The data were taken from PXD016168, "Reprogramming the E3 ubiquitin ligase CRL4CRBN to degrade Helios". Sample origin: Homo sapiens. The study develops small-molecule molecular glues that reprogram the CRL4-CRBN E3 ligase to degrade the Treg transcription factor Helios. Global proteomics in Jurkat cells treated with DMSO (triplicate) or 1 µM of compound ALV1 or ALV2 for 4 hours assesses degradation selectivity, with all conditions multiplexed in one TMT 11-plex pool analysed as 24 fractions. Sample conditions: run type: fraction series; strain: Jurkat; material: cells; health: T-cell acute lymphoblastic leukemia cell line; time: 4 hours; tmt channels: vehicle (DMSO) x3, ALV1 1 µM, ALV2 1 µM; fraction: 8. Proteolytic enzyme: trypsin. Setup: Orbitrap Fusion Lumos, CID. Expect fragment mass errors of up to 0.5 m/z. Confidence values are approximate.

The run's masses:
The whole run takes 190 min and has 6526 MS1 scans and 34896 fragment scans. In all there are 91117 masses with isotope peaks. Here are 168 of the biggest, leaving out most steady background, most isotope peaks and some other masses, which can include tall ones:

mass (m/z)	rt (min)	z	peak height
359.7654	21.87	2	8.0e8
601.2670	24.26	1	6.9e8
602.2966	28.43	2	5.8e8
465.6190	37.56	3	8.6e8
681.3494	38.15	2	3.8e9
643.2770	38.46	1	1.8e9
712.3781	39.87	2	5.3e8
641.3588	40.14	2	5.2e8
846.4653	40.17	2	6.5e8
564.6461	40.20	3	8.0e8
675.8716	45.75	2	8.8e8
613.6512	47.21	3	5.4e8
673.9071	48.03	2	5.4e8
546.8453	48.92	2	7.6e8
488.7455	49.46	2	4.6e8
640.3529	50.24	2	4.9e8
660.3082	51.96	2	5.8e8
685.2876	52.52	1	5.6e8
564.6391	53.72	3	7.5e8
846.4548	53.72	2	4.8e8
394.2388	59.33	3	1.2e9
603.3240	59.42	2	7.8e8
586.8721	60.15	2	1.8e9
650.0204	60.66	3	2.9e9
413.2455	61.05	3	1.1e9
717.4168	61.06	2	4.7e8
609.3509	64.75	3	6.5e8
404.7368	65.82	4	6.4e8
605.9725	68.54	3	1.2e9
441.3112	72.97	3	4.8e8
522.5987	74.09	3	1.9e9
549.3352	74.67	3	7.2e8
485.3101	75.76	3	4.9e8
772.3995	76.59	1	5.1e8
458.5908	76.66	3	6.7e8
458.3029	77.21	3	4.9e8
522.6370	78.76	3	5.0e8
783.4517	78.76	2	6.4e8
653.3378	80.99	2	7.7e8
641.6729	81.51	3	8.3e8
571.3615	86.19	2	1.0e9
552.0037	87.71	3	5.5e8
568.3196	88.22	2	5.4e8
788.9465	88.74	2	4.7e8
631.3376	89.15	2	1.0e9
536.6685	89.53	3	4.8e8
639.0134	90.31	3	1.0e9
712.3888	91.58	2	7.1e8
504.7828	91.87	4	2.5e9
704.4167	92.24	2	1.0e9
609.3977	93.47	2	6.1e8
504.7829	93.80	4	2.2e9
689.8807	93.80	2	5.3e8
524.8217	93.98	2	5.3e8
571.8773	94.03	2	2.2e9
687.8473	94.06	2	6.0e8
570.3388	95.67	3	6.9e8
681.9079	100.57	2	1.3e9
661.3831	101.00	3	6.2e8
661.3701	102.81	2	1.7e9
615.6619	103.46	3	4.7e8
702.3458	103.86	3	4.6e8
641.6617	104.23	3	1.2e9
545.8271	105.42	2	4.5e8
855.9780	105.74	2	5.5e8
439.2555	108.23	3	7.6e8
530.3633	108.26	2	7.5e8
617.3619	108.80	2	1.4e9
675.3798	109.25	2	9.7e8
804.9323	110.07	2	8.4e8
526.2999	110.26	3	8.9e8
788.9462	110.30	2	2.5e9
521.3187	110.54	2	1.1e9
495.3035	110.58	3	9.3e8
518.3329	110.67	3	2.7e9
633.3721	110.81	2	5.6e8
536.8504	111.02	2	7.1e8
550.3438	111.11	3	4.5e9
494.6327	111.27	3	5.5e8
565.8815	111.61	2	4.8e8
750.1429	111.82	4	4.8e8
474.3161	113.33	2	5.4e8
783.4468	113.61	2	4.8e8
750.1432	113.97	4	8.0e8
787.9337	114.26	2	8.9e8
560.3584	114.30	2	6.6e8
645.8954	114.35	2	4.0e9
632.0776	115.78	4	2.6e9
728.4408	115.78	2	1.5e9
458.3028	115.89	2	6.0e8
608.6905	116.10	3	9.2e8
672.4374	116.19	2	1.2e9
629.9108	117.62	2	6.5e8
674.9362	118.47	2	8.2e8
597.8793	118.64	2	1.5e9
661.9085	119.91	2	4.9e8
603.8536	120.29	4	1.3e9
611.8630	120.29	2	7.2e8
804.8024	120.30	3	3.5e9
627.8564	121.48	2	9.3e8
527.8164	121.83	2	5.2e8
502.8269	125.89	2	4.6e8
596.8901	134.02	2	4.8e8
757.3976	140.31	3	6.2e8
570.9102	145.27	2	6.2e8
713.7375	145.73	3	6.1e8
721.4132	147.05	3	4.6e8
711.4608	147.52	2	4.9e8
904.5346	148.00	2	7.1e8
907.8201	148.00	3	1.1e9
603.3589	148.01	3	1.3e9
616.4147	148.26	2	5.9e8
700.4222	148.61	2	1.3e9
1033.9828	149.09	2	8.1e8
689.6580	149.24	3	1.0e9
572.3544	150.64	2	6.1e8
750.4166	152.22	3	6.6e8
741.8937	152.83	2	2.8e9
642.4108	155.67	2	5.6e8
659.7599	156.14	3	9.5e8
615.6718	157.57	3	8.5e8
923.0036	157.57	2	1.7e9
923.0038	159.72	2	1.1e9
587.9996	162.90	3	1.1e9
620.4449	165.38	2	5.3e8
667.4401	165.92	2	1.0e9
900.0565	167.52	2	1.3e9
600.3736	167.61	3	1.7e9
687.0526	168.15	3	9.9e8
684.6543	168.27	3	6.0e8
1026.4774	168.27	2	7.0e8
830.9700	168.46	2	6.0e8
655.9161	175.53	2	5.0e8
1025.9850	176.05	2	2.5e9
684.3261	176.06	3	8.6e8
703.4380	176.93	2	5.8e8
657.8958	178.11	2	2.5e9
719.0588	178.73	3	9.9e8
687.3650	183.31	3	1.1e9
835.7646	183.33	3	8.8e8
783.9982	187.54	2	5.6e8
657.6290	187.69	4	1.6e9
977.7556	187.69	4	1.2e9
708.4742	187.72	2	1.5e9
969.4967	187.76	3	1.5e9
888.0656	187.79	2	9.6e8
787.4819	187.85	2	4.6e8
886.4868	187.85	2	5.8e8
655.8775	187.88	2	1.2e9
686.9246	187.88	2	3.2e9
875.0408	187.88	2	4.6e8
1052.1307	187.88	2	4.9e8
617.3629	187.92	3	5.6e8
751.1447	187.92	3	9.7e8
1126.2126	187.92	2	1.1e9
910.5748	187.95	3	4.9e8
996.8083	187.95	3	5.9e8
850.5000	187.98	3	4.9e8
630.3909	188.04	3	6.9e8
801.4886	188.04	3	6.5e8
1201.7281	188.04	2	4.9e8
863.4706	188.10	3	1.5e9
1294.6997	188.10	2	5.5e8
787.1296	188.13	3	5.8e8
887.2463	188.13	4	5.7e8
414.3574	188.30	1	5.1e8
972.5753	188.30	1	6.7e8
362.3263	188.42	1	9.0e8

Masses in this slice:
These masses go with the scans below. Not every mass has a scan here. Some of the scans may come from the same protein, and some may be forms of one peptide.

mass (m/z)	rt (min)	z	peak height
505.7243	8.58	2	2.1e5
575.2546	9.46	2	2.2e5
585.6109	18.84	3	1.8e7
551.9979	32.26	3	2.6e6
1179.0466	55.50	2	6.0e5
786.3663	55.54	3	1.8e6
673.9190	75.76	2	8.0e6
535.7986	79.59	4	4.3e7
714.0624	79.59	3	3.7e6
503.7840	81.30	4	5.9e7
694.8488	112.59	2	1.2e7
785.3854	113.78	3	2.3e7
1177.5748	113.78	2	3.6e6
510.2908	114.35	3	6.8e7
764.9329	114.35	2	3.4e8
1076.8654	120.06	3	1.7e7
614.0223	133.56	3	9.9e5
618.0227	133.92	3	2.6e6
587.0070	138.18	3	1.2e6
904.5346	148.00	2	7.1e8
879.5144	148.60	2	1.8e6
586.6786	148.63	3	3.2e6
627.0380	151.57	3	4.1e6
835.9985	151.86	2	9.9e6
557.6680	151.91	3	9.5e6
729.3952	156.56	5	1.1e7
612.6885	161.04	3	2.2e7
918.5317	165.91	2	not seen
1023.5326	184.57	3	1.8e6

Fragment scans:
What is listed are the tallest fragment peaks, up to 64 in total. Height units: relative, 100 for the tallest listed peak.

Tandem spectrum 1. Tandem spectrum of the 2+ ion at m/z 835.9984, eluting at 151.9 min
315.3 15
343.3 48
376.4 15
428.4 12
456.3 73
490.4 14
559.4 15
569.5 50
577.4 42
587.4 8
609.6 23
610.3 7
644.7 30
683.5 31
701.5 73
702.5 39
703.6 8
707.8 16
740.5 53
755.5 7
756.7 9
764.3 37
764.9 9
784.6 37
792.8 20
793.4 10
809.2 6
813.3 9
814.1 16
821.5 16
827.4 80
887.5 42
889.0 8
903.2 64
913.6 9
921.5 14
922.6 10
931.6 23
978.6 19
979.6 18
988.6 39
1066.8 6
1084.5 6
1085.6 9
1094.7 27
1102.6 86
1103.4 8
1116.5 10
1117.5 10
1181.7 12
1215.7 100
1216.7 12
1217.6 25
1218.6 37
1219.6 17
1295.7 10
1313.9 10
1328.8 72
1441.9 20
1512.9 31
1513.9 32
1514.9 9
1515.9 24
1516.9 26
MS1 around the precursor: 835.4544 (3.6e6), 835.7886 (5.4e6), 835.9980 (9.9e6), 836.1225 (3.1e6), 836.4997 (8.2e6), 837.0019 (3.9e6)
Peak identities: 376.4 (y_1 +K[+229.1629]); 490.4 (y_2 +N); 577.4 (y_3 +S); 740.5 (y_4 +Y); 887.5 (y_5 +F); 988.6 (y_6 +T); 1102.6 (y_7 +N); 1215.7 (y_8 +I); 1328.8 (y_9 +I); 343.3 (b_1 +[+229.1629]-L); 456.3 (b_2 +I); 569.5 (b_3 +I); 683.5 (b_4 +N); 784.6 (b_5 +T); 931.6 (b_6 +F); 1094.7 (b_7 +Y); 1181.7 (b_8 +S); 1295.7 (b_9 +N); 559.4 (y_3-H2O); 1084.5 (y_7-H2O); 1085.6 (y_7-NH3); 913.6 (b_6-H2O); 315.3 (a_1); 428.4 (a_2); 1066.8 (a_7); 827.4 (precursor-H2O^2); 1216.7 (y_8 M+1)
Match: [+229.1629]-LIINTFYSNK[+229.1629]
Match probability: 0.99
Runners-up: none

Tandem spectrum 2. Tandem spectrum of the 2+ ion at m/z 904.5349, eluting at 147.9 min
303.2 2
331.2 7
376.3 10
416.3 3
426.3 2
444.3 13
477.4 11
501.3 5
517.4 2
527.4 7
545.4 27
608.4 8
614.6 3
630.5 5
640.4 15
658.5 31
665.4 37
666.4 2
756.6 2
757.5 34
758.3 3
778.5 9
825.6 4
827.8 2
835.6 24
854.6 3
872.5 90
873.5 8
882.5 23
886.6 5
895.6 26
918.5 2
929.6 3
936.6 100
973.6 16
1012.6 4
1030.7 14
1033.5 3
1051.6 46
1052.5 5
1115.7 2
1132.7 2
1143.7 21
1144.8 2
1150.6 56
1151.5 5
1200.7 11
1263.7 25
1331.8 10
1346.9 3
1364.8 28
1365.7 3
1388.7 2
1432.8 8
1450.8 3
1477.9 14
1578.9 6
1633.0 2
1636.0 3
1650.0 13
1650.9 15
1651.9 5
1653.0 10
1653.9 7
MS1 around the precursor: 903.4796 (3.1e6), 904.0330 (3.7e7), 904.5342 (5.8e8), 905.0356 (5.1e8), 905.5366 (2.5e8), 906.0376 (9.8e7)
Peak identities: 376.3 (y_1 +K[+229.1629]); 477.4 (y_2 +T); 608.4 (y_3 +M); 665.4 (y_4 +G); 778.5 (y_5 +I); 835.6 (y_6 +G); 936.6 (y_7 +T); 1051.6 (y_8 +D); 1150.6 (y_9 +V); 1263.7 (y_10 +I); 1364.8 (y_11 +T); 1477.9 (y_12 +L); 331.2 (b_1 +[+229.1629]-T); 444.3 (b_2 +L); 545.4 (b_3 +T); 658.5 (b_4 +I); 757.5 (b_5 +V); 872.5 (b_6 +D); 973.6 (b_7 +T); 1030.7 (b_8 +G); 1143.7 (b_9 +I); 1200.7 (b_10 +G); 1331.8 (b_11 +M); 1432.8 (b_12 +T); 918.5 (y_7-H2O); 1033.5 (y_8-H2O); 1132.7 (y_9-H2O); 1346.9 (y_11-H2O); 426.3 (b_2-H2O); 527.4 (b_3-H2O); 640.4 (b_4-H2O); 854.6 (b_6-H2O); 1012.6 (b_8-H2O); 303.2 (a_1); 416.3 (a_2); 517.4 (a_3); 630.5 (a_4); 1115.7 (a_9); 895.6 (precursor-H2O^2); 666.4 (y_4 M+1); 873.5 (b_6 M+1); 1052.5 (y_8 M+1); 1144.8 (b_9 M+1); 1151.5 (y_9 M+1); 1365.7 (y_11 M+1)
Match: [+229.1629]-TLTIVDTGIGMTK[+229.1629]
Match probability: 0.50
Runners-up: [+229.1629]-TLTLVDTGIGMTK[+229.1629] (prob. 0.50)

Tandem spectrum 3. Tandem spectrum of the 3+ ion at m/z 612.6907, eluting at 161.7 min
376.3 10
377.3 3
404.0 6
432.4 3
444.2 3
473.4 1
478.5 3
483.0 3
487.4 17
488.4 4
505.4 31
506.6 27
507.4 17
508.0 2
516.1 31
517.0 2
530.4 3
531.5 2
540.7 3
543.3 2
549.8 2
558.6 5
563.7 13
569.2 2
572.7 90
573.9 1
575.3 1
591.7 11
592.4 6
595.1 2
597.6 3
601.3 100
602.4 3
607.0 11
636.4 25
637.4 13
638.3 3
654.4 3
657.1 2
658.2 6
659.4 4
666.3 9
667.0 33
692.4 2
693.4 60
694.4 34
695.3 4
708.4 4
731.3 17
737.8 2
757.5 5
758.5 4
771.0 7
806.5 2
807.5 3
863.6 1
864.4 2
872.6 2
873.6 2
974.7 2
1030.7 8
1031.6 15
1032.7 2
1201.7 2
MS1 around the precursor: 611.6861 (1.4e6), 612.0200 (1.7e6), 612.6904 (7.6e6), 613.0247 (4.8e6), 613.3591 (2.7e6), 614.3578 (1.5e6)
Peak identities: 376.3 (y_1 +K[+229.1629]); 505.4 (y_2 +T[+27.9949]); 636.4 (y_3 +M); 693.4 (y_4 +G); 806.5 (y_5 +I); 432.4 (y_6^2 +G); 483.0 (y_7^2 +T); 444.2 (b_2 +[+229.1629]-TL); 757.5 (b_5 +TIV); 1030.7 (b_8 +DTG); 516.1 (b_8^2); 572.7 (b_9^2 +I); 601.3 (b_10^2 +G); 666.3 (b_11^2 +M); 731.3 (b_12^2 +T[+27.9949]); 478.5 (b_7-H2O^2); 591.7 (b_10-H2O^2); 487.4 (b_7^2 or y_2-H2O); 607.0 (precursor-H2O^3); 377.3 (y_1 M+1); 637.4 (y_3 M+1); 694.4 (y_4 M+1)
Match: [+229.1629]-TLTIVDTGIGMT[+27.9949]K[+229.1629]
Match probability: 0.45
Runners-up: [+229.1629]-TLTLVDTGIGMT[+27.9949]K[+229.1629] (prob. 0.45)

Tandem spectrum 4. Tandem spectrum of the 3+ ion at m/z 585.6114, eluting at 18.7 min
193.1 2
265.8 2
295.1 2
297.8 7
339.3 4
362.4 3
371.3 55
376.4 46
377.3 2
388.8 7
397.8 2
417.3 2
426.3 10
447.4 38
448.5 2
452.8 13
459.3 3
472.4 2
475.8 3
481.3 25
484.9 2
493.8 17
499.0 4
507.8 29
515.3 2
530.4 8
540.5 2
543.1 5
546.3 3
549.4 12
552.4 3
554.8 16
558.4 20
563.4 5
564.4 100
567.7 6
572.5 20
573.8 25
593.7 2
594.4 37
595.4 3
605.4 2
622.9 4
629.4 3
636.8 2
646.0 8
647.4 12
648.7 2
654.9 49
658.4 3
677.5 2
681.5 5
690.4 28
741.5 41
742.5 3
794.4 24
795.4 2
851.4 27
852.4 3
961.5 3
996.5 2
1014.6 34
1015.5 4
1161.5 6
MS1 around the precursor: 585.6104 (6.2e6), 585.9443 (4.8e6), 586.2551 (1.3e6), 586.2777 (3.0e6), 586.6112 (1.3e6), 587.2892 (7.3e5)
Peak identities: 376.4 (y_1 +K[+229.1629]); 447.4 (y_2 +A); 741.5 (y_4 +MM[+31.9898]); 371.3 (y_4^2); 452.8 (y_5^2 +Y); 961.5 (y_6 +G); 481.3 (y_6^2); 554.8 (y_7^2 +M[+15.9949]); 459.3 (b_2 +[+229.1629]-DN); 546.3 (b_3 +S); 647.4 (b_4 +T); 794.4 (b_5 +M[+15.9949]); 397.8 (b_5^2); 851.4 (b_6 +G); 426.3 (b_6^2); 1014.6 (b_7 +Y); 507.8 (b_7^2); 654.9 (b_9^2 +MM[+31.9898]); 690.4 (b_10^2 +A); 629.4 (b_4-H2O); 388.8 (b_5-H2O^2); 417.3 (b_6-H2O^2); 564.4 (b_8-H2O^2); 646.0 (b_9-H2O^2); 681.5 (b_10-H2O^2); 377.3 (y_1 M+1); 448.5 (y_2 M+1); 742.5 (y_4 M+1); 795.4 (b_5 M+1); 852.4 (b_6 M+1); 1015.5 (b_7 M+1)
Match: [+229.1629]-DNSTM[+15.9949]GYMM[+31.9898]AK[+229.1629]
Match probability: 0.60
Runners-up: [+229.1629]-DNSTM[+15.9949]GYM[+31.9898]MAK[+229.1629] (prob. 0.30)

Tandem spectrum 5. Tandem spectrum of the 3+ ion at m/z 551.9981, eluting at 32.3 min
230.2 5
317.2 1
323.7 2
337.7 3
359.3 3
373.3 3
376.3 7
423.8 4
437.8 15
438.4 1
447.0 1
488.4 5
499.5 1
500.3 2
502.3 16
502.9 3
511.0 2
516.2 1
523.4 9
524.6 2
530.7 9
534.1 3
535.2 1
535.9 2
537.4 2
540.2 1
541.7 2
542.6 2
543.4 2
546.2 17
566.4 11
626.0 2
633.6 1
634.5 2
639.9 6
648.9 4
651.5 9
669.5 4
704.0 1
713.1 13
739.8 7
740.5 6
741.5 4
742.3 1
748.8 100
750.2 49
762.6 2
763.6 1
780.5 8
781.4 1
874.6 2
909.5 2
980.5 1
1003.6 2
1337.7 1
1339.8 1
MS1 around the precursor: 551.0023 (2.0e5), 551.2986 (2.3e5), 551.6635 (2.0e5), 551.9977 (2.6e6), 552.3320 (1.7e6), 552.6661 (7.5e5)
Peak identities: 376.3 (y_1 +K[+229.1629]); 523.4 (y_2 +F); 651.5 (y_3 +Q); 780.5 (y_4 +E); 909.5 (y_5 +E); 980.5 (y_6 +A); 669.5 (y_7^2 +K[+229.1629]); 337.7 (b_2^2 +[+229.1629]-SK[+229.1629]); 373.3 (b_3^2 +A); 874.6 (b_4 +E); 437.8 (b_4^2); 1003.6 (b_5 +E); 502.3 (b_5^2); 566.4 (b_6^2 +Q); 639.9 (b_7^2 +F); 359.3 (y_1-NH3); 634.5 (y_3-NH3); 762.6 (y_4-H2O); 546.2 (precursor-H2O^3); 763.6 (y_4-H2O M+1); 781.4 (y_4 M+1)
Match: [+229.1629]-SK[+229.1629]AEEQFK[+229.1629]
Match probability: 0.99
Runners-up: none

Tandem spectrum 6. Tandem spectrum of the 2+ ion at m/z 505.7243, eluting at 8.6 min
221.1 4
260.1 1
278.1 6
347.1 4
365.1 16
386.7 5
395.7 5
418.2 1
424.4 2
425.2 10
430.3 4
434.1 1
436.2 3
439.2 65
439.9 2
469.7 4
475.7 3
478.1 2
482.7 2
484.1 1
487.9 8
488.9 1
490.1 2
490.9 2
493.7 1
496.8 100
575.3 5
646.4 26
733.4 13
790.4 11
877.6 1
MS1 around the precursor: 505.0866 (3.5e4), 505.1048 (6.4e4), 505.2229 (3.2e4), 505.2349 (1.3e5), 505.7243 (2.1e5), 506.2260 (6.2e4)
Peak identities: 221.1 (y_2 +SD); 278.1 (y_3 +G); 365.1 (y_4 +S); 436.2 (y_5 +A); 575.3 (b_3 +[+229.1629]-NC[+57.0215]A); 646.4 (b_4 +A); 733.4 (b_5 +S); 790.4 (b_6 +G); 347.1 (y_4-H2O); 418.2 (y_5-H2O); 496.8 (precursor-H2O^2)
Match: [+229.1629]-NC[+57.0215]AASGSD
Match probability: 0.99
Runners-up: none

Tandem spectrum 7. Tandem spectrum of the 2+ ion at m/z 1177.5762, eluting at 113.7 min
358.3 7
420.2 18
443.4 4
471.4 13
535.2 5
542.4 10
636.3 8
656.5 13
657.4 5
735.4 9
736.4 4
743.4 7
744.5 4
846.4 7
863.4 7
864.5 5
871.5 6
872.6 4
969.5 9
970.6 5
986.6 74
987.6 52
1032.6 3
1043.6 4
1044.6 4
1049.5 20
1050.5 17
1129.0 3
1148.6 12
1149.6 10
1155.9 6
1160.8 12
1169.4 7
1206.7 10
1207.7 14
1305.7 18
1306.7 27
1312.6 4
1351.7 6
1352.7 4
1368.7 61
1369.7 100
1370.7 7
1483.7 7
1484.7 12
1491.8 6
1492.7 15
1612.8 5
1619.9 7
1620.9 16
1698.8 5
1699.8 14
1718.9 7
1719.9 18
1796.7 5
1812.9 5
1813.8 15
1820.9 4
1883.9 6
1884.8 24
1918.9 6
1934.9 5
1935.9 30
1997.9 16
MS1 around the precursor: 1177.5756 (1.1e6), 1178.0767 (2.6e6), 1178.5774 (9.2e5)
Peak identities: 420.2 (y_3 +MNR); 535.2 (y_4 +D); 636.3 (y_5 +T); 735.4 (y_6 +V); 863.4 (y_7 +Q); 1049.5 (y_8 +W); 1148.6 (y_9 +V); 1368.7 (y_11 +GY); 1483.7 (y_12 +D); 1698.8 (y_14 +SQ); 1812.9 (y_15 +N); 1883.9 (y_16 +A); 358.3 (b_1 +[+229.1629]-Q); 471.4 (b_2 +I); 542.4 (b_3 +A); 656.5 (b_4 +N); 743.4 (b_5 +S); 871.5 (b_6 +Q); 986.6 (b_7 +D); 1043.6 (b_8 +G); 1206.7 (b_9 +Y); 1305.7 (b_10 +V); 1491.8 (b_11 +W); 1619.9 (b_12 +Q); 1718.9 (b_13 +V); 1934.9 (b_15 +TD); 846.4 (y_7-NH3); 1032.6 (y_8-NH3); 1351.7 (y_11-NH3); 969.5 (b_7-NH3); 443.4 (a_2); 657.4 (b_4 M+1); 736.4 (y_6 M+1); 744.5 (b_5 M+1); 864.5 (y_7 M+1); 872.6 (b_6 M+1); 970.6 (b_7-NH3 M+1); 987.6 (b_7 M+1); 1149.6 (y_9 M+1); 1352.7 (y_11-NH3 M+1)
Match: [+229.1629]-QIANSQDGYVWQVTDMNR
Match probability: 0.99
Runners-up: none

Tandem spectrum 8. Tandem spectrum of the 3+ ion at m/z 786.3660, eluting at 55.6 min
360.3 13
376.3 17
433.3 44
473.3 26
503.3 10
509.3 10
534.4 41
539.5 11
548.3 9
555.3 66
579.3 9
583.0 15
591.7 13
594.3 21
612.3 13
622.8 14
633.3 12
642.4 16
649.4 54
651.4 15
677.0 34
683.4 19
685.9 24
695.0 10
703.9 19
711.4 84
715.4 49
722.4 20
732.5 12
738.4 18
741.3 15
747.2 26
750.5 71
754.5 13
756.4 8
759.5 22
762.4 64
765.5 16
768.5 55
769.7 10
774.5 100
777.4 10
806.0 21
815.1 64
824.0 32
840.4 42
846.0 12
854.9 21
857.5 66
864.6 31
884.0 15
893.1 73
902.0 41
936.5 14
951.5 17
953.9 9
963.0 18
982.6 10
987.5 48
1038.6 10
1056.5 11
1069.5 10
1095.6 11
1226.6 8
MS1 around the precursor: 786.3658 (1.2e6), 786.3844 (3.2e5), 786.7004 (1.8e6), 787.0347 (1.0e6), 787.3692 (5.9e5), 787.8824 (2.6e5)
Peak identities: 376.3 (y_1 +K[+229.1629]); 433.3 (y_2 +G); 534.4 (y_3 +T); 649.4 (y_4 +D); 750.5 (y_5 +T); 864.6 (y_6 +N); 951.5 (y_7 +S); 1038.6 (y_8 +S); 1095.6 (y_9 +G); 548.3 (y_9^2); 591.7 (y_10^2 +S); 642.4 (y_11^2 +T); 685.9 (y_12^2 +S); 759.5 (y_13^2 +F); 824.0 (y_14^2 +E); 902.0 (y_16^2 +GV); 555.3 (b_3 +[+229.1629]-SC[+47.9847]S); 612.3 (b_4 +G); 711.4 (b_5 +V); 840.4 (b_6 +E); 987.5 (b_7 +F); 703.9 (b_12^2); 854.9 (b_15^2 +SNT); 963.0 (b_17^2 +DT); 732.5 (y_5-H2O); 539.5 (y_9-H2O^2); 594.3 (b_4-H2O); 1056.5 (b_8-H2O); 579.3 (b_9-H2O^2); 622.8 (b_10-H2O^2); 651.4 (b_11-H2O^2); 695.0 (b_12-H2O^2); 738.4 (b_13-H2O^2); 846.0 (b_15-H2O^2); 953.9 (b_17-H2O^2); 982.6 (b_18-H2O^2); 683.4 (a_5)
Match: [+229.1629]-SC[+47.9847]SGVEFSTSGSSNTDTGK[+229.1629]
Match probability: 0.85
Runners-up: none

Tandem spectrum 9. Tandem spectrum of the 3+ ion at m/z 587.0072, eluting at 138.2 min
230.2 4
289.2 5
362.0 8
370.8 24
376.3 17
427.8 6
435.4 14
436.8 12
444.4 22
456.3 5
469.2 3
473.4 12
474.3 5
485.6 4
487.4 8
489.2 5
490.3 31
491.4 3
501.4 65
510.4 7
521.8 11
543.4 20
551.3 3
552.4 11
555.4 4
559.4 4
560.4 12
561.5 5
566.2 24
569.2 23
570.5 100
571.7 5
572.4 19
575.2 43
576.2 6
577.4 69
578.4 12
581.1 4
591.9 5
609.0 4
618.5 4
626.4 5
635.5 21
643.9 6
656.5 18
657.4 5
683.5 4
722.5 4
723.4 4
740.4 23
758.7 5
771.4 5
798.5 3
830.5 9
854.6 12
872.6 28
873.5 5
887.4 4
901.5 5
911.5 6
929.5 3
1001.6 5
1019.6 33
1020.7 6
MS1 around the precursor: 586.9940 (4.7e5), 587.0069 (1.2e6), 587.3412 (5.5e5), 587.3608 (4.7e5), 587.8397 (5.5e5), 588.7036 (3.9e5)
Against scan 1, this peptide measures about 88.02 Da heavier. Shared peaks include scan 1's y_1, y_2, y_3, y_4 and y_5. Shifted by that mass: scan 1's b_4 to 771.4 (b_5 here), b_5 to 872.6 (b_6 here), b_6 to 1019.6 (b_7 here).
Peak identities: 376.3 (y_1 +K[+229.1629]); 490.3 (y_2 +N); 577.4 (y_3 +S); 740.4 (y_4 +Y); 370.8 (y_4^2); 887.4 (y_5 +F); 444.4 (y_5^2); 552.4 (y_7^2 +N[+0.9840]T); 609.0 (y_8^2 +I); 543.4 (b_3 +[+229.1629]-SLI); 656.5 (b_4 +I); 771.4 (b_5 +N[+0.9840]); 872.6 (b_6 +T); 436.8 (b_6^2); 1019.6 (b_7 +F); 510.4 (b_7^2); 591.9 (b_8^2 +Y); 635.5 (b_9^2 +S); 473.4 (y_2-NH3); 559.4 (y_3-H2O); 560.4 (y_3-NH3); 723.4 (y_4-NH3); 435.4 (y_5-H2O^2); 854.6 (b_6-H2O); 427.8 (b_6-H2O^2); 1001.6 (b_7-H2O); 501.4 (b_7-H2O^2); 626.4 (b_9-H2O^2); 474.3 (y_2-NH3 M+1); 491.4 (y_2 M+1); 561.5 (y_3-NH3 M+1); 578.4 (y_3 M+1); 657.4 (b_4 M+1); 873.5 (b_6 M+1); 1020.7 (b_7 M+1)
Match: [+229.1629]-SLIIN[+0.9840]TFYSNK[+229.1629]
Match probability: 0.98
Runners-up: none

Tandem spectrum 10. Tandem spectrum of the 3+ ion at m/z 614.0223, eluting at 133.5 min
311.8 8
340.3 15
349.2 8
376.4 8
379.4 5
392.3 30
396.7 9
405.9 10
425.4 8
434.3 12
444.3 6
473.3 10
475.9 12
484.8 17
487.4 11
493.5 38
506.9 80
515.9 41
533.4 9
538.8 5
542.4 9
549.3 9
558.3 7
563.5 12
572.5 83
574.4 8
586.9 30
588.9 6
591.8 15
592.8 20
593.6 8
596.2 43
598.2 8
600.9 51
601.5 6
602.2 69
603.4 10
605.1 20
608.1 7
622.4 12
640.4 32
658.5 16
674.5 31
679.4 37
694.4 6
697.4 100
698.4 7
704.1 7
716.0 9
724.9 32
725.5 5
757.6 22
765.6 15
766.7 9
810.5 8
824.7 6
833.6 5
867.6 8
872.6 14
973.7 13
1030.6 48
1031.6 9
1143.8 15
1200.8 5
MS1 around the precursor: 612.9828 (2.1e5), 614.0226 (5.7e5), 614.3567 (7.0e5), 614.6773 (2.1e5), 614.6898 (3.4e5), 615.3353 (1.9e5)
Peak identities: 376.4 (y_1 +K[+229.1629]); 640.4 (y_3 +M[+31.9898]T); 697.4 (y_4 +G); 349.2 (y_4^2); 810.5 (y_5 +I); 405.9 (y_5^2); 867.6 (y_6 +G); 434.3 (y_6^2); 484.8 (y_7^2 +T); 542.4 (y_8^2 +D); 444.3 (b_2 +[+229.1629]-TL); 658.5 (b_4 +TI); 757.6 (b_5 +V); 872.6 (b_6 +D); 973.7 (b_7 +T); 487.4 (b_7^2); 1030.6 (b_8 +G); 515.9 (b_8^2); 1143.8 (b_9 +I); 572.5 (b_9^2); 1200.8 (b_10 +G); 600.9 (b_10^2); 622.4 (y_3-H2O); 679.4 (y_4-H2O); 425.4 (y_6-H2O^2); 475.9 (y_7-H2O^2); 533.4 (y_8-H2O^2); 506.9 (b_8-H2O^2); 563.5 (b_9-H2O^2); 591.8 (y_9^2 or b_10-H2O^2); 608.1 (precursor-H2O^3); 698.4 (y_4 M+1); 1031.6 (b_8 M+1)
Match: [+229.1629]-TLTIVDTGIGM[+31.9898]TK[+229.1629]
Match probability: 0.45
Runners-up: [+229.1629]-TLTLVDTGIGM[+31.9898]TK[+229.1629] (prob. 0.45)

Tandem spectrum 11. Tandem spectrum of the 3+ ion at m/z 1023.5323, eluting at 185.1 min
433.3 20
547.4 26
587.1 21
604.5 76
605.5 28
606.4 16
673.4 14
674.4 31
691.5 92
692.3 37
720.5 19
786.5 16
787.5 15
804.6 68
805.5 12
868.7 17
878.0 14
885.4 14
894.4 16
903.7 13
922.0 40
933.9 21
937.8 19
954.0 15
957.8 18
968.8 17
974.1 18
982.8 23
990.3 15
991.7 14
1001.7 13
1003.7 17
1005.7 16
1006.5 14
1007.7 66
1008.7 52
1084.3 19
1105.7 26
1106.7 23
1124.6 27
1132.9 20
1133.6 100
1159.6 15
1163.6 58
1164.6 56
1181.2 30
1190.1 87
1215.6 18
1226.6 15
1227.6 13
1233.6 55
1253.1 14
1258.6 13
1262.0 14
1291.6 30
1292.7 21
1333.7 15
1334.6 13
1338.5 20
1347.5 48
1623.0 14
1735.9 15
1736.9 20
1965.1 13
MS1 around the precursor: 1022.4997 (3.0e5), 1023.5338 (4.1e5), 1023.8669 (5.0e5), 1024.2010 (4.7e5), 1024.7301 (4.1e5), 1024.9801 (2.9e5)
Peak identities: 433.3 (y_2 +GK[+229.1629]); 547.4 (y_3 +N); 604.5 (y_4 +G); 691.5 (y_5 +S); 804.6 (y_6 +L); 903.7 (y_7 +V); 1105.7 (y_9 +SD); 1333.7 (y_11 +DL); 720.5 (b_4); 894.4 (b_6 +SS); 1007.7 (b_7 +I); 1163.6 (b_9 +GV); 1291.6 (b_10 +Q); 1623.0 (b_13 +SDE); 1735.9 (b_14 +I); 868.7 (b_14^2); 982.8 (b_16^2 +DL); 1190.1 (b_20^2); 1262.0 (b_22^2 +SG); 1347.5 (b_24^2 +NG); 673.4 (y_5-H2O); 674.4 (y_5-NH3); 786.5 (y_6-H2O); 1338.5 (b_24-H2O^2); 605.5 (y_4 M+1); 692.3 (y_5 M+1); 805.5 (y_6 M+1); 1008.7 (b_7 M+1); 1106.7 (y_9 M+1); 1292.7 (b_10 M+1); 1334.6 (y_11 M+1); 1736.9 (b_14 M+1)
Match: [+229.1629]-NVYNSSIGVQSDEIDLSDVLSGNGK[+229.1629]
Match probability: 0.99
Runners-up: none

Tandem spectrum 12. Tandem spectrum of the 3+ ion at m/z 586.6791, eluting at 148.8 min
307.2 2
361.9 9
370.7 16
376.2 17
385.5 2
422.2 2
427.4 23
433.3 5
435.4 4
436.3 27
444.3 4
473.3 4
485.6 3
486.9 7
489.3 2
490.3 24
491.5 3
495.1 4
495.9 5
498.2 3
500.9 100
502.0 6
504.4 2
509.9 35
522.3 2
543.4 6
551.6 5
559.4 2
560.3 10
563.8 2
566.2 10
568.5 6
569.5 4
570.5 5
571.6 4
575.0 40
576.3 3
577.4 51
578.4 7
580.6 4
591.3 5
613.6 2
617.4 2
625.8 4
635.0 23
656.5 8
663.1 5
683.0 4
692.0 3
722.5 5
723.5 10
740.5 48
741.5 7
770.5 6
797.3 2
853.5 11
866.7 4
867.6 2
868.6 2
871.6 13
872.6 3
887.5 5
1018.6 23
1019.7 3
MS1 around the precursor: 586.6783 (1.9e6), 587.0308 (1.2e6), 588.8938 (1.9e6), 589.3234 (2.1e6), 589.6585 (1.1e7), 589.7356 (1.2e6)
Relative to scan 9, the neutral mass is about 0.98 Da lighter. Shared peaks include that scan's b_7^2, y_1, y_2, y_3, y_4, y_4^2, y_5 and y_5^2.
Peak identities: 376.2 (y_1 +K[+229.1629]); 490.3 (y_2 +N); 577.4 (y_3 +S); 740.5 (y_4 +Y); 370.7 (y_4^2); 887.5 (y_5 +F); 444.3 (y_5^2); 543.4 (b_3 +[+229.1629]-SLI); 656.5 (b_4 +I); 770.5 (b_5 +N); 871.6 (b_6 +T); 436.3 (b_6^2); 1018.6 (b_7 +F); 509.9 (b_7^2); 591.3 (b_8^2 +Y); 635.0 (b_9^2 +S); 692.0 (b_10^2 +N); 559.4 (y_3-H2O); 560.3 (y_3-NH3); 853.5 (b_6-H2O); 427.4 (b_6-H2O^2); 500.9 (b_7-H2O^2); 491.5 (y_2 M+1); 578.4 (y_3 M+1); 741.5 (y_4 M+1); 872.6 (b_6 M+1); 1019.7 (b_7 M+1)
Match: [+229.1629]-SLIINTFYSNK[+229.1629]
Match probability: 0.99
Runners-up: none

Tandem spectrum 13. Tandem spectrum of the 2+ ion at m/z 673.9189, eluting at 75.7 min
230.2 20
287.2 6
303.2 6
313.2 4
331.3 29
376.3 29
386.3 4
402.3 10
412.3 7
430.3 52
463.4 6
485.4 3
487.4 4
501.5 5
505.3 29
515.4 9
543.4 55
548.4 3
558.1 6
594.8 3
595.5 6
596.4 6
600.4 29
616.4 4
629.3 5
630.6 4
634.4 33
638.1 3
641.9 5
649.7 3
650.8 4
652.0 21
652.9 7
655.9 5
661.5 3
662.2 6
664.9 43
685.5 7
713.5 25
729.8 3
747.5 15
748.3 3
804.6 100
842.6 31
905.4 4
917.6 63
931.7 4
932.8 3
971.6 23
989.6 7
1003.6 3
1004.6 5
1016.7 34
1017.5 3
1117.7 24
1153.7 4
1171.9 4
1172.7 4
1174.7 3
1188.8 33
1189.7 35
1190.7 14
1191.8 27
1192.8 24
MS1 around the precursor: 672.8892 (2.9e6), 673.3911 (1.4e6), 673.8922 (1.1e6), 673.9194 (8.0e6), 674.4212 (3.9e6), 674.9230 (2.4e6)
Peak identities: 376.3 (y_1 +K[+229.1629]); 505.3 (y_2 +E); 634.4 (y_3 +E); 747.5 (y_4 +I); 804.6 (y_5 +G); 917.6 (y_6 +I); 1016.7 (y_7 +V); 331.3 (b_1 +[+229.1629]-T); 430.3 (b_2 +V); 543.4 (b_3 +I); 600.4 (b_4 +G); 713.5 (b_5 +I); 842.6 (b_6 +E); 971.6 (b_7 +E); 487.4 (y_2-H2O); 616.4 (y_3-H2O); 412.3 (b_2-H2O); 303.2 (a_1); 402.3 (a_2); 515.4 (a_3); 664.9 (precursor-H2O^2); 748.3 (y_4 M+1); 1017.5 (y_7 M+1)
Match: [+229.1629]-TVIGIEEK[+229.1629]
Match probability: 0.99
Runners-up: none

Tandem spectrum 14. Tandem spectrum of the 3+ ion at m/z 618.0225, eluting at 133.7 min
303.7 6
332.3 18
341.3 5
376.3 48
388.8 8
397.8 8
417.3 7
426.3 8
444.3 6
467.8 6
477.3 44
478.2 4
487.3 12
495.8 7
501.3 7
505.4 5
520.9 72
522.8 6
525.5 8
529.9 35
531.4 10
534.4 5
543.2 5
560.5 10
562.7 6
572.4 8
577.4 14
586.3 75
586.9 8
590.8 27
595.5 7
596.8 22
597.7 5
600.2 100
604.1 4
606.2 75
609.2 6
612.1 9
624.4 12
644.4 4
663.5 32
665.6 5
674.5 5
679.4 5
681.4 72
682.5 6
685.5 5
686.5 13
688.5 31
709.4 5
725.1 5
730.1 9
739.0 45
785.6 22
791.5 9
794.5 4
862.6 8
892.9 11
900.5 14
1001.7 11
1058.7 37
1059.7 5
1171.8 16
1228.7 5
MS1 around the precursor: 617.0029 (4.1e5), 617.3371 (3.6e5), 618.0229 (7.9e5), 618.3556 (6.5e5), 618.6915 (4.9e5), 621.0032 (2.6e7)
Peak identities: 376.3 (y_1 +K[+229.1629]); 477.3 (y_2 +T); 624.4 (y_3 +M[+15.9949]); 681.4 (y_4 +G); 341.3 (y_4^2); 794.5 (y_5 +I); 397.8 (y_5^2); 534.4 (y_8^2 +DTG); 444.3 (b_2 +[+229.1629]-TL); 686.5 (b_4 +T[+27.9949]I); 785.6 (b_5 +V); 900.5 (b_6 +D); 1001.7 (b_7 +T); 501.3 (b_7^2); 1058.7 (b_8 +G); 529.9 (b_8^2); 1171.8 (b_9 +I); 586.3 (b_9^2); 1228.7 (b_10 +G); 688.5 (b_11^2 +M[+15.9949]); 739.0 (b_12^2 +T); 663.5 (y_4-H2O); 417.3 (y_6-H2O^2); 467.8 (y_7-H2O^2); 525.5 (y_8-H2O^2); 520.9 (b_8-H2O^2); 577.4 (b_9-H2O^2); 606.2 (b_10-H2O^2); 679.4 (b_11-H2O^2); 730.1 (b_12-H2O^2); 426.3 (y_6^2 or b_2-H2O); 612.1 (precursor-H2O^3); 478.2 (y_2 M+1); 682.5 (y_4 M+1); 1059.7 (b_8 M+1)
Match: [+229.1629]-TLT[+27.9949]IVDTGIGM[+15.9949]TK[+229.1629]
Match probability: 0.40
Runners-up: [+229.1629]-TLT[+27.9949]LVDTGIGM[+15.9949]TK[+229.1629] (prob. 0.40); [+229.1629]-T[+27.9949]LTIVDTGIGM[+15.9949]TK[+229.1629] (prob. 0.10)

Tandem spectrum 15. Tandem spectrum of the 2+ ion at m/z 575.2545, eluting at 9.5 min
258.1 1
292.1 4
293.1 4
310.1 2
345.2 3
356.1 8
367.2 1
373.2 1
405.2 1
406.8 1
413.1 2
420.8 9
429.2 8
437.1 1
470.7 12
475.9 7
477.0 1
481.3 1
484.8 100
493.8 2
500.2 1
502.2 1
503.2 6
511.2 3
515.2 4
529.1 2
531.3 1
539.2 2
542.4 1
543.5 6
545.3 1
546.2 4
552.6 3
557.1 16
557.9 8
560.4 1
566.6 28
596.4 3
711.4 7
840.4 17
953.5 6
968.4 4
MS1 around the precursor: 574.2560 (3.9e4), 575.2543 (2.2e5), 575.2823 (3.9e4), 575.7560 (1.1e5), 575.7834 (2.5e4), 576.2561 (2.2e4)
Peak identities: 596.4 (b_3 +[+229.1629]-HND); 711.4 (b_4 +D); 840.4 (b_5 +E); 420.8 (b_5^2); 968.4 (b_6 +Q); 484.8 (b_6^2); 292.1 (y_2-H2O); 566.6 (precursor-H2O^2)
Match: [+229.1629]-HNDDEQY
Match probability: 0.99
Runners-up: none

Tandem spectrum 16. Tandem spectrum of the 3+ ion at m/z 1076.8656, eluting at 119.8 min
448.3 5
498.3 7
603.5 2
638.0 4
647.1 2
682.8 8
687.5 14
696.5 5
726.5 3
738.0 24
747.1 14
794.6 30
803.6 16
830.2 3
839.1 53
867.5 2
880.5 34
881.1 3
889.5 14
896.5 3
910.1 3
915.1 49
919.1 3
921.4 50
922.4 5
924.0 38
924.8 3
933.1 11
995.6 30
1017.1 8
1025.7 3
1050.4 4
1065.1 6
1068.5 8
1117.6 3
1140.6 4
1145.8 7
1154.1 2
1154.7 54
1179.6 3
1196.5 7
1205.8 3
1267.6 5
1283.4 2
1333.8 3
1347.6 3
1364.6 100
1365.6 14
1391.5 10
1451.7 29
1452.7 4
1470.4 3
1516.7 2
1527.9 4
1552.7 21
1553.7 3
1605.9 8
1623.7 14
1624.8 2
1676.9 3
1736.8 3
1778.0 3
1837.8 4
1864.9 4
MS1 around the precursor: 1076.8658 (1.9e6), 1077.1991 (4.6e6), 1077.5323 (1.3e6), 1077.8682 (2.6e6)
Peak identities: 448.3 (y_4); 921.4 (y_8); 1068.5 (y_9 +F); 1196.5 (y_10 +Q); 1267.6 (y_11 +A); 1364.6 (y_12 +P); 682.8 (y_12^2); 1451.7 (y_13 +S); 726.5 (y_13^2); 1552.7 (y_14 +T); 1623.7 (y_15 +A); 1736.8 (y_16 +L); 1837.8 (y_17 +T); 1117.6 (y_21^2); 896.5 (b_6); 995.6 (b_7 +V); 498.3 (b_7^2); 1205.8 (b_9 +PL); 603.5 (b_9^2); 647.1 (b_10^2 +S); 696.5 (b_11^2 +V); 747.1 (b_12^2 +T); 1605.9 (b_13 +L); 1676.9 (b_14 +A); 839.1 (b_14^2); 1778.0 (b_15 +T); 889.5 (b_15^2); 1864.9 (b_16 +S); 933.1 (b_16^2); 1017.1 (b_18^2 +PA); 1154.7 (b_20^2 +QF); 1283.4 (b_22^2 +PC[+57.0215]); 1333.8 (b_23^2 +T); 1391.5 (b_24^2 +D); 1470.4 (b_26^2 +GT); 1527.9 (b_27^2 +D); 1050.4 (y_9-H2O); 1179.6 (y_10-NH3); 1347.6 (y_12-NH3); 687.5 (b_11-H2O^2); 738.0 (b_12-H2O^2); 794.6 (b_13-H2O^2); 830.2 (b_14-H2O^2); 880.5 (b_15-H2O^2); 924.0 (b_16-H2O^2); 1145.8 (b_20-H2O^2); 803.6 (b_13^2 or y_15-H2O^2); 922.4 (y_8 M+1); 1365.6 (y_12 M+1); 1452.7 (y_13 M+1); 1553.7 (y_14 M+1); 1624.8 (y_15 M+1)
Match: [+229.1629]-GEHTQNVPLSVTLATSPAQFPC[+57.0215]TDGTDR
Match probability: 0.99
Runners-up: none

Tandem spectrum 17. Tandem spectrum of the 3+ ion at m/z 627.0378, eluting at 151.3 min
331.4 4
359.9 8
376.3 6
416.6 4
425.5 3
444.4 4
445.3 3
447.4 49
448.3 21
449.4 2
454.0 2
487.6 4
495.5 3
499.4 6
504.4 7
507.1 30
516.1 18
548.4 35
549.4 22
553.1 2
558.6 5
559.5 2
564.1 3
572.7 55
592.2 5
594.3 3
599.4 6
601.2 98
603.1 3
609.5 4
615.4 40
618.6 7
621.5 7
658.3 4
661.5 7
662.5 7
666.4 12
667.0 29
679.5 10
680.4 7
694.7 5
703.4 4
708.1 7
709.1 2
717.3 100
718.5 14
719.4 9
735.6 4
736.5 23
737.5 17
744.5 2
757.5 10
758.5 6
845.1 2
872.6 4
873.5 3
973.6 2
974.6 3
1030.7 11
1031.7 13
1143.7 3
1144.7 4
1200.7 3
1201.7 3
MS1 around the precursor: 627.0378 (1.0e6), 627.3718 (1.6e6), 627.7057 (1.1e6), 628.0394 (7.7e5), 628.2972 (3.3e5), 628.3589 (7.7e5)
Peak identities: 447.4 (y_2 +K[+229.1629]A); 548.4 (y_3 +T); 679.5 (y_4 +M); 736.5 (y_5 +G); 454.0 (y_7^2 +GI); 504.4 (y_8^2 +T); 444.4 (b_2 +[+229.1629]-TL); 757.5 (b_5 +TIV); 872.6 (b_6 +D); 973.6 (b_7 +T); 1030.7 (b_8 +G); 516.1 (b_8^2); 1143.7 (b_9 +I); 572.7 (b_9^2); 1200.7 (b_10 +G); 601.2 (b_10^2); 666.4 (b_11^2 +M); 717.3 (b_12^2 +T); 661.5 (y_4-H2O); 507.1 (b_8-H2O^2); 758.5 (b_5 M+1)
Match: [+229.1629]-TLTIVDTGIGMTK[+229.1629]A
Match probability: 0.50
Runners-up: [+229.1629]-TLTLVDTGIGMTK[+229.1629]A (prob. 0.50)

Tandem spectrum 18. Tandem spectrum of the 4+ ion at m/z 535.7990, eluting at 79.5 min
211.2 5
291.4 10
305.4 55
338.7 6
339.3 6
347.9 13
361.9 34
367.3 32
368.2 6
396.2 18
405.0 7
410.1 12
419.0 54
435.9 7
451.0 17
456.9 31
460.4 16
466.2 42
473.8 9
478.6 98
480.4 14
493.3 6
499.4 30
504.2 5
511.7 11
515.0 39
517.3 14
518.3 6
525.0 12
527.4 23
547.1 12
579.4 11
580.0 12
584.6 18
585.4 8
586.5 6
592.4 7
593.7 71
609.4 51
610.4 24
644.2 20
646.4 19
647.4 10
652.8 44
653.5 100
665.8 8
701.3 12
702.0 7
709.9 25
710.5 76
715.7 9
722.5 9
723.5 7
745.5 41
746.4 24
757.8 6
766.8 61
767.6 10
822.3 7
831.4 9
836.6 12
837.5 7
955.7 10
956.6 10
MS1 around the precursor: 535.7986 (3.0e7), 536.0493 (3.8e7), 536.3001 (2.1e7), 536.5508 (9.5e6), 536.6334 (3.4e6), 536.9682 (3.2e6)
Peak identities: 517.3 (y_4); 646.4 (y_5 +E); 745.5 (y_6 +V); 955.7 (y_8 +PI); 478.6 (y_8^2); 547.1 (y_9^2 +H); 652.8 (y_11^2 +PD); 435.9 (y_11^3); 709.9 (y_12^2 +N); 473.8 (y_12^3); 766.8 (y_13^2 +I); 831.4 (y_14^2 +E); 367.3 (b_1 +[+229.1629]-H); 480.4 (b_2 +L); 609.4 (b_3 +E); 305.4 (b_3^2); 722.5 (b_4 +I); 361.9 (b_4^2); 836.6 (b_5 +N); 419.0 (b_5^2); 525.0 (b_7^2 +PD); 593.7 (b_8^2 +H); 396.2 (b_8^3); 466.2 (b_10^3 +PI); 339.3 (a_1); 499.4 (y_4-H2O or b_11^3); 368.2 (b_1 M+1); 518.3 (y_4 M+1); 610.4 (b_3 M+1); 647.4 (y_5 M+1); 746.4 (y_6 M+1); 837.5 (b_5 M+1)
Match: [+229.1629]-HLEINPDHPIVETLRQ
Match probability: 0.99
Runners-up: none

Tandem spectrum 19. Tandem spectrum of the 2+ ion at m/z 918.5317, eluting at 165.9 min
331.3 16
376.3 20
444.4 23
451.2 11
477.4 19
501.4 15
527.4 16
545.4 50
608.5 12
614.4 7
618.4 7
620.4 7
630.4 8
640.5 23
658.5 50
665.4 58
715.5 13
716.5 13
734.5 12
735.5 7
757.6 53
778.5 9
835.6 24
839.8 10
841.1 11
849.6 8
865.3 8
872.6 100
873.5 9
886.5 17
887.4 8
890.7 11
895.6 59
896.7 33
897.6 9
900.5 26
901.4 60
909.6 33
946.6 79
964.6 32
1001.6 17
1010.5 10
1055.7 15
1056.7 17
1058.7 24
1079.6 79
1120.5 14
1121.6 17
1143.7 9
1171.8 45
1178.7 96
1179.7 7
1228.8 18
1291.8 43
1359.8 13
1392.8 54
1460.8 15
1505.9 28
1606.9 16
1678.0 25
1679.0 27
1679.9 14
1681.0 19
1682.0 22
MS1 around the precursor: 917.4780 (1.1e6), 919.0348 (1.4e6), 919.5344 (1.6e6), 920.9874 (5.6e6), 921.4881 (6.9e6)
Peak identities: 376.3 (y_1 +K[+229.1629]); 477.4 (y_2 +T); 608.5 (y_3 +M); 665.4 (y_4 +G); 778.5 (y_5 +I); 835.6 (y_6 +G); 964.6 (y_7 +T[+27.9949]); 1079.6 (y_8 +D); 1178.7 (y_9 +V); 1291.8 (y_10 +I); 1392.8 (y_11 +T); 1505.9 (y_12 +L); 331.3 (b_1 +[+229.1629]-T); 444.4 (b_2 +L); 545.4 (b_3 +T); 658.5 (b_4 +I); 757.6 (b_5 +V); 872.6 (b_6 +D); 1001.6 (b_7 +T[+27.9949]); 1058.7 (b_8 +G); 1171.8 (b_9 +I); 1228.8 (b_10 +G); 1359.8 (b_11 +M); 1460.8 (b_12 +T); 527.4 (b_3-H2O); 640.5 (b_4-H2O); 630.4 (a_4); 909.6 (precursor-H2O^2); 873.5 (b_6 M+1); 1179.7 (y_9 M+1)
Match: [+229.1629]-TLTIVDT[+27.9949]GIGMTK[+229.1629]
Match probability: 0.45
Runners-up: [+229.1629]-TLTLVDT[+27.9949]GIGMTK[+229.1629] (prob. 0.45)

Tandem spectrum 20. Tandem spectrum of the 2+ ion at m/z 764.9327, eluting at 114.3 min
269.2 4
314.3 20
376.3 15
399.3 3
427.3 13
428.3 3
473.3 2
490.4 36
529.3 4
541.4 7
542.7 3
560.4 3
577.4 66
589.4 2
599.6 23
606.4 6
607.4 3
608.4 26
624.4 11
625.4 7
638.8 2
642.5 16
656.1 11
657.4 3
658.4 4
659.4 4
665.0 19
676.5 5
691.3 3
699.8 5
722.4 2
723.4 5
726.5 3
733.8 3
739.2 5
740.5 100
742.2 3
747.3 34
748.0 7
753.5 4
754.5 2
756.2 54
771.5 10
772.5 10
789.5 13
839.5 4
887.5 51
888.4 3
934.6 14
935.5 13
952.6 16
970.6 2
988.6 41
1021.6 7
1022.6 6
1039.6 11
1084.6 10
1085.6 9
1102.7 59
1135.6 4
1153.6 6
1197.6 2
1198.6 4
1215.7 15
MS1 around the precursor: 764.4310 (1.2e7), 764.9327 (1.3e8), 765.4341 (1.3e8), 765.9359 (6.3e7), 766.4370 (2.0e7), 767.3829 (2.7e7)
Relative to scan 12, this peptide measures about 229.16 Da lighter. Recurring here: scan 12's y_1, y_2, y_3, y_4 and y_5. Moved by the same mass: scan 12's b_3 to 314.3, b_4 to 427.3, b_5 to 541.4, b_6 to 642.5, b_7 to 789.5.
Peak identities: 376.3 (y_1 +K[+229.1629]); 490.4 (y_2 +N); 577.4 (y_3 +S); 740.5 (y_4 +Y); 887.5 (y_5 +F); 988.6 (y_6 +T); 1102.7 (y_7 +N); 1215.7 (y_8 +I); 608.4 (y_8^2); 665.0 (y_9^2 +I); 314.3 (b_3 +SLI); 427.3 (b_4 +I); 541.4 (b_5 +N); 642.5 (b_6 +T); 789.5 (b_7 +F); 952.6 (b_8 +Y); 1039.6 (b_9 +S); 1153.6 (b_10 +N); 473.3 (y_2-NH3); 560.4 (y_3-NH3); 722.4 (y_4-H2O); 723.4 (y_4-NH3); 970.6 (y_6-H2O); 1084.6 (y_7-H2O); 1197.6 (y_8-H2O); 1198.6 (y_8-NH3); 599.6 (y_8-H2O^2); 656.1 (y_9-H2O^2); 624.4 (b_6-H2O); 771.5 (b_7-H2O); 772.5 (b_7-NH3); 934.6 (b_8-H2O); 1021.6 (b_9-H2O); 1135.6 (b_10-H2O); 399.3 (a_4); 756.2 (precursor-H2O^2); 428.3 (b_4 M+1); 888.4 (y_5 M+1)
Match: SLIINTFYSNK[+229.1629]
Match probability: 0.99
Runners-up: none

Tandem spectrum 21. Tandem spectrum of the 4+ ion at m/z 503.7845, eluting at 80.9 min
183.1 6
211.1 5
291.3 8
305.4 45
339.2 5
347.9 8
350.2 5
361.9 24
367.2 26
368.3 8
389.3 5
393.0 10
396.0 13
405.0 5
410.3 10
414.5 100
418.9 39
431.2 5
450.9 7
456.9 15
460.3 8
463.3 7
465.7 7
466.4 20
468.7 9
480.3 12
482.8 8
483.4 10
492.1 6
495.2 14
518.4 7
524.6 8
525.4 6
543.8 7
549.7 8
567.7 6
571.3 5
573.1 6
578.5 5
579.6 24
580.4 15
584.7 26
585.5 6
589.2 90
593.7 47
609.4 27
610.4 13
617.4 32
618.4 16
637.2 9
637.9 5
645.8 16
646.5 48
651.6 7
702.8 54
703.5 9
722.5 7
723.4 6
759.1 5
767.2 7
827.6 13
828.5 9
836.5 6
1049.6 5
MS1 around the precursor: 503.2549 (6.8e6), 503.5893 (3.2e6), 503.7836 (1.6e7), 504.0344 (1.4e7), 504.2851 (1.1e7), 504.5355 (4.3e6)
Relative to scan 18, this peptide measures about 128.06 Da lighter. Shared peaks include that scan's b_3, b_3^2, b_4, b_4^2, b_5, b_5^2, b_8^2 and b_8^3. Shifted by that mass, divided by the ion's charge: that scan's y_4 to 389.3 (y_3 here), y_5 to 518.4 (y_4 here), y_6 to 617.4 (y_5 here), y_8 to 827.6 (y_7 here), y_8^2 to 414.5 (y_7^2 here).
Peak identities: 389.3 (y_3 +TLR); 518.4 (y_4 +E); 617.4 (y_5 +V); 827.6 (y_7 +PI); 414.5 (y_7^2); 482.8 (y_8^2 +H); 589.2 (y_10^2 +PD); 393.0 (y_10^3); 645.8 (y_11^2 +N); 702.8 (y_12^2 +I); 468.7 (y_12^3); 367.2 (b_1 +[+229.1629]-H); 480.3 (b_2 +L); 609.4 (b_3 +E); 305.4 (b_3^2); 722.5 (b_4 +I); 361.9 (b_4^2); 836.5 (b_5 +N); 418.9 (b_5^2); 593.7 (b_8^2 +PDH); 396.0 (b_8^3); 339.2 (a_1); 368.3 (b_1 M+1); 610.4 (b_3 M+1); 618.4 (y_5 M+1); 828.5 (y_7 M+1)
Match: [+229.1629]-HLEINPDHPIVETLR
Match probability: 0.99
Runners-up: none

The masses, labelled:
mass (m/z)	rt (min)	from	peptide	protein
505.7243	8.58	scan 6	[+229.1629]-NC[+57.0215]AASGSD	BIRC6
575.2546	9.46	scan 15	[+229.1629]-HNDDEQY	HSP90AB1 (or a close relative)
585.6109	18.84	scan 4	[+229.1629]-DNSTM[+15.9949]GYMM[+31.9898]AK[+229.1629] (site uncertain)	HSP90AB1 (or a close relative)
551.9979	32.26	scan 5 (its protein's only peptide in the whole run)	[+229.1629]-SK[+229.1629]AEEQFK[+229.1629]	THOC3 (rests on one peptide)
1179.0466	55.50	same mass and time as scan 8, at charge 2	[+229.1629]-SC[+47.9847]SGVEFSTSGSSNTDTGK[+229.1629]	VDAC2
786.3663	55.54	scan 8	[+229.1629]-SC[+47.9847]SGVEFSTSGSSNTDTGK[+229.1629]	VDAC2
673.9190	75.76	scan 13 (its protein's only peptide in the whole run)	[+229.1629]-TVIGIEEK[+229.1629]	ZUP1 (rests on one peptide)
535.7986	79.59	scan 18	[+229.1629]-HLEINPDHPIVETLRQ	HSP90AB1
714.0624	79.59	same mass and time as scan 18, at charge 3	[+229.1629]-HLEINPDHPIVETLRQ	HSP90AB1
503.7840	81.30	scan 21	[+229.1629]-HLEINPDHPIVETLR	HSP90AB1
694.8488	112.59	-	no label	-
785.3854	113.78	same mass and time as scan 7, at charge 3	[+229.1629]-QIANSQDGYVWQVTDMNR	RO60
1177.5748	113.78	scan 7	[+229.1629]-QIANSQDGYVWQVTDMNR	RO60
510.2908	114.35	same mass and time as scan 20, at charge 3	SLIINTFYSNK[+229.1629]	HSP90AB1 (or a close relative)
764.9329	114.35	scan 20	SLIINTFYSNK[+229.1629]	HSP90AB1 (or a close relative)
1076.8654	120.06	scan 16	[+229.1629]-GEHTQNVPLSVTLATSPAQFPC[+57.0215]TDGTDR	BIRC6
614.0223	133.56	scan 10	[+229.1629]-TLTIVDTGIGM[+31.9898]TK[+229.1629] (I or L uncertain)	HSP90AB1 (or a close relative)
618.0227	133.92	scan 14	[+229.1629]-TLT[+27.9949]IVDTGIGM[+15.9949]TK[+229.1629] (site uncertain)	HSP90AB1 (or a close relative)
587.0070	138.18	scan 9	[+229.1629]-SLIIN[+0.9840]TFYSNK[+229.1629]	HSP90AB1 (or a close relative)
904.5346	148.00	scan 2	[+229.1629]-TLTIVDTGIGMTK[+229.1629] (I or L uncertain)	HSP90AB1 (or a close relative)
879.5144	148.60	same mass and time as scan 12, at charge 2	[+229.1629]-SLIINTFYSNK[+229.1629]	HSP90AB1 (or a close relative)
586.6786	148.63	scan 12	[+229.1629]-SLIINTFYSNK[+229.1629]	HSP90AB1 (or a close relative)
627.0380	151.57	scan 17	[+229.1629]-TLTIVDTGIGMTK[+229.1629]A (I or L uncertain)	HSP90AB1 (or a close relative)
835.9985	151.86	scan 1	[+229.1629]-LIINTFYSNK[+229.1629]	HSP90AB1 (or a close relative)
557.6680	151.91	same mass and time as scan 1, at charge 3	[+229.1629]-LIINTFYSNK[+229.1629]	HSP90AB1 (or a close relative)
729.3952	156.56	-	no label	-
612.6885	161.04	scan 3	[+229.1629]-TLTIVDTGIGMT[+27.9949]K[+229.1629] (I or L uncertain)	HSP90AB1 (or a close relative)
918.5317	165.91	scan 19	[+229.1629]-TLTIVDT[+27.9949]GIGMTK[+229.1629] (I or L uncertain)	HSP90AB1 (or a close relative)
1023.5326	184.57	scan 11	[+229.1629]-NVYNSSIGVQSDEIDLSDVLSGNGK[+229.1629]	BIRC6

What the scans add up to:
- Scans 1, 2, 3, 4, 9, 10, 12, 14, 15, 17, 18, 19, 20 and 21: 8 peptides of Heat shock protein HSP 90-beta (HSP90AB1, P08238). These scans cover residues 26-36, 83-96, 149-155, 613-623 and 625-640 of its 724 residues. 6 of the peptides could also come from a close relative.
- Scans 6, 11 and 16: 3 peptides of Dual E2 ubiquitin-conjugating enzyme/E3 ubiquitin-protein ligase BIRC6 (BIRC6, Q9NR09). These scans cover residues 360-387, 1519-1543 and 3403-3410 of its 4857 residues.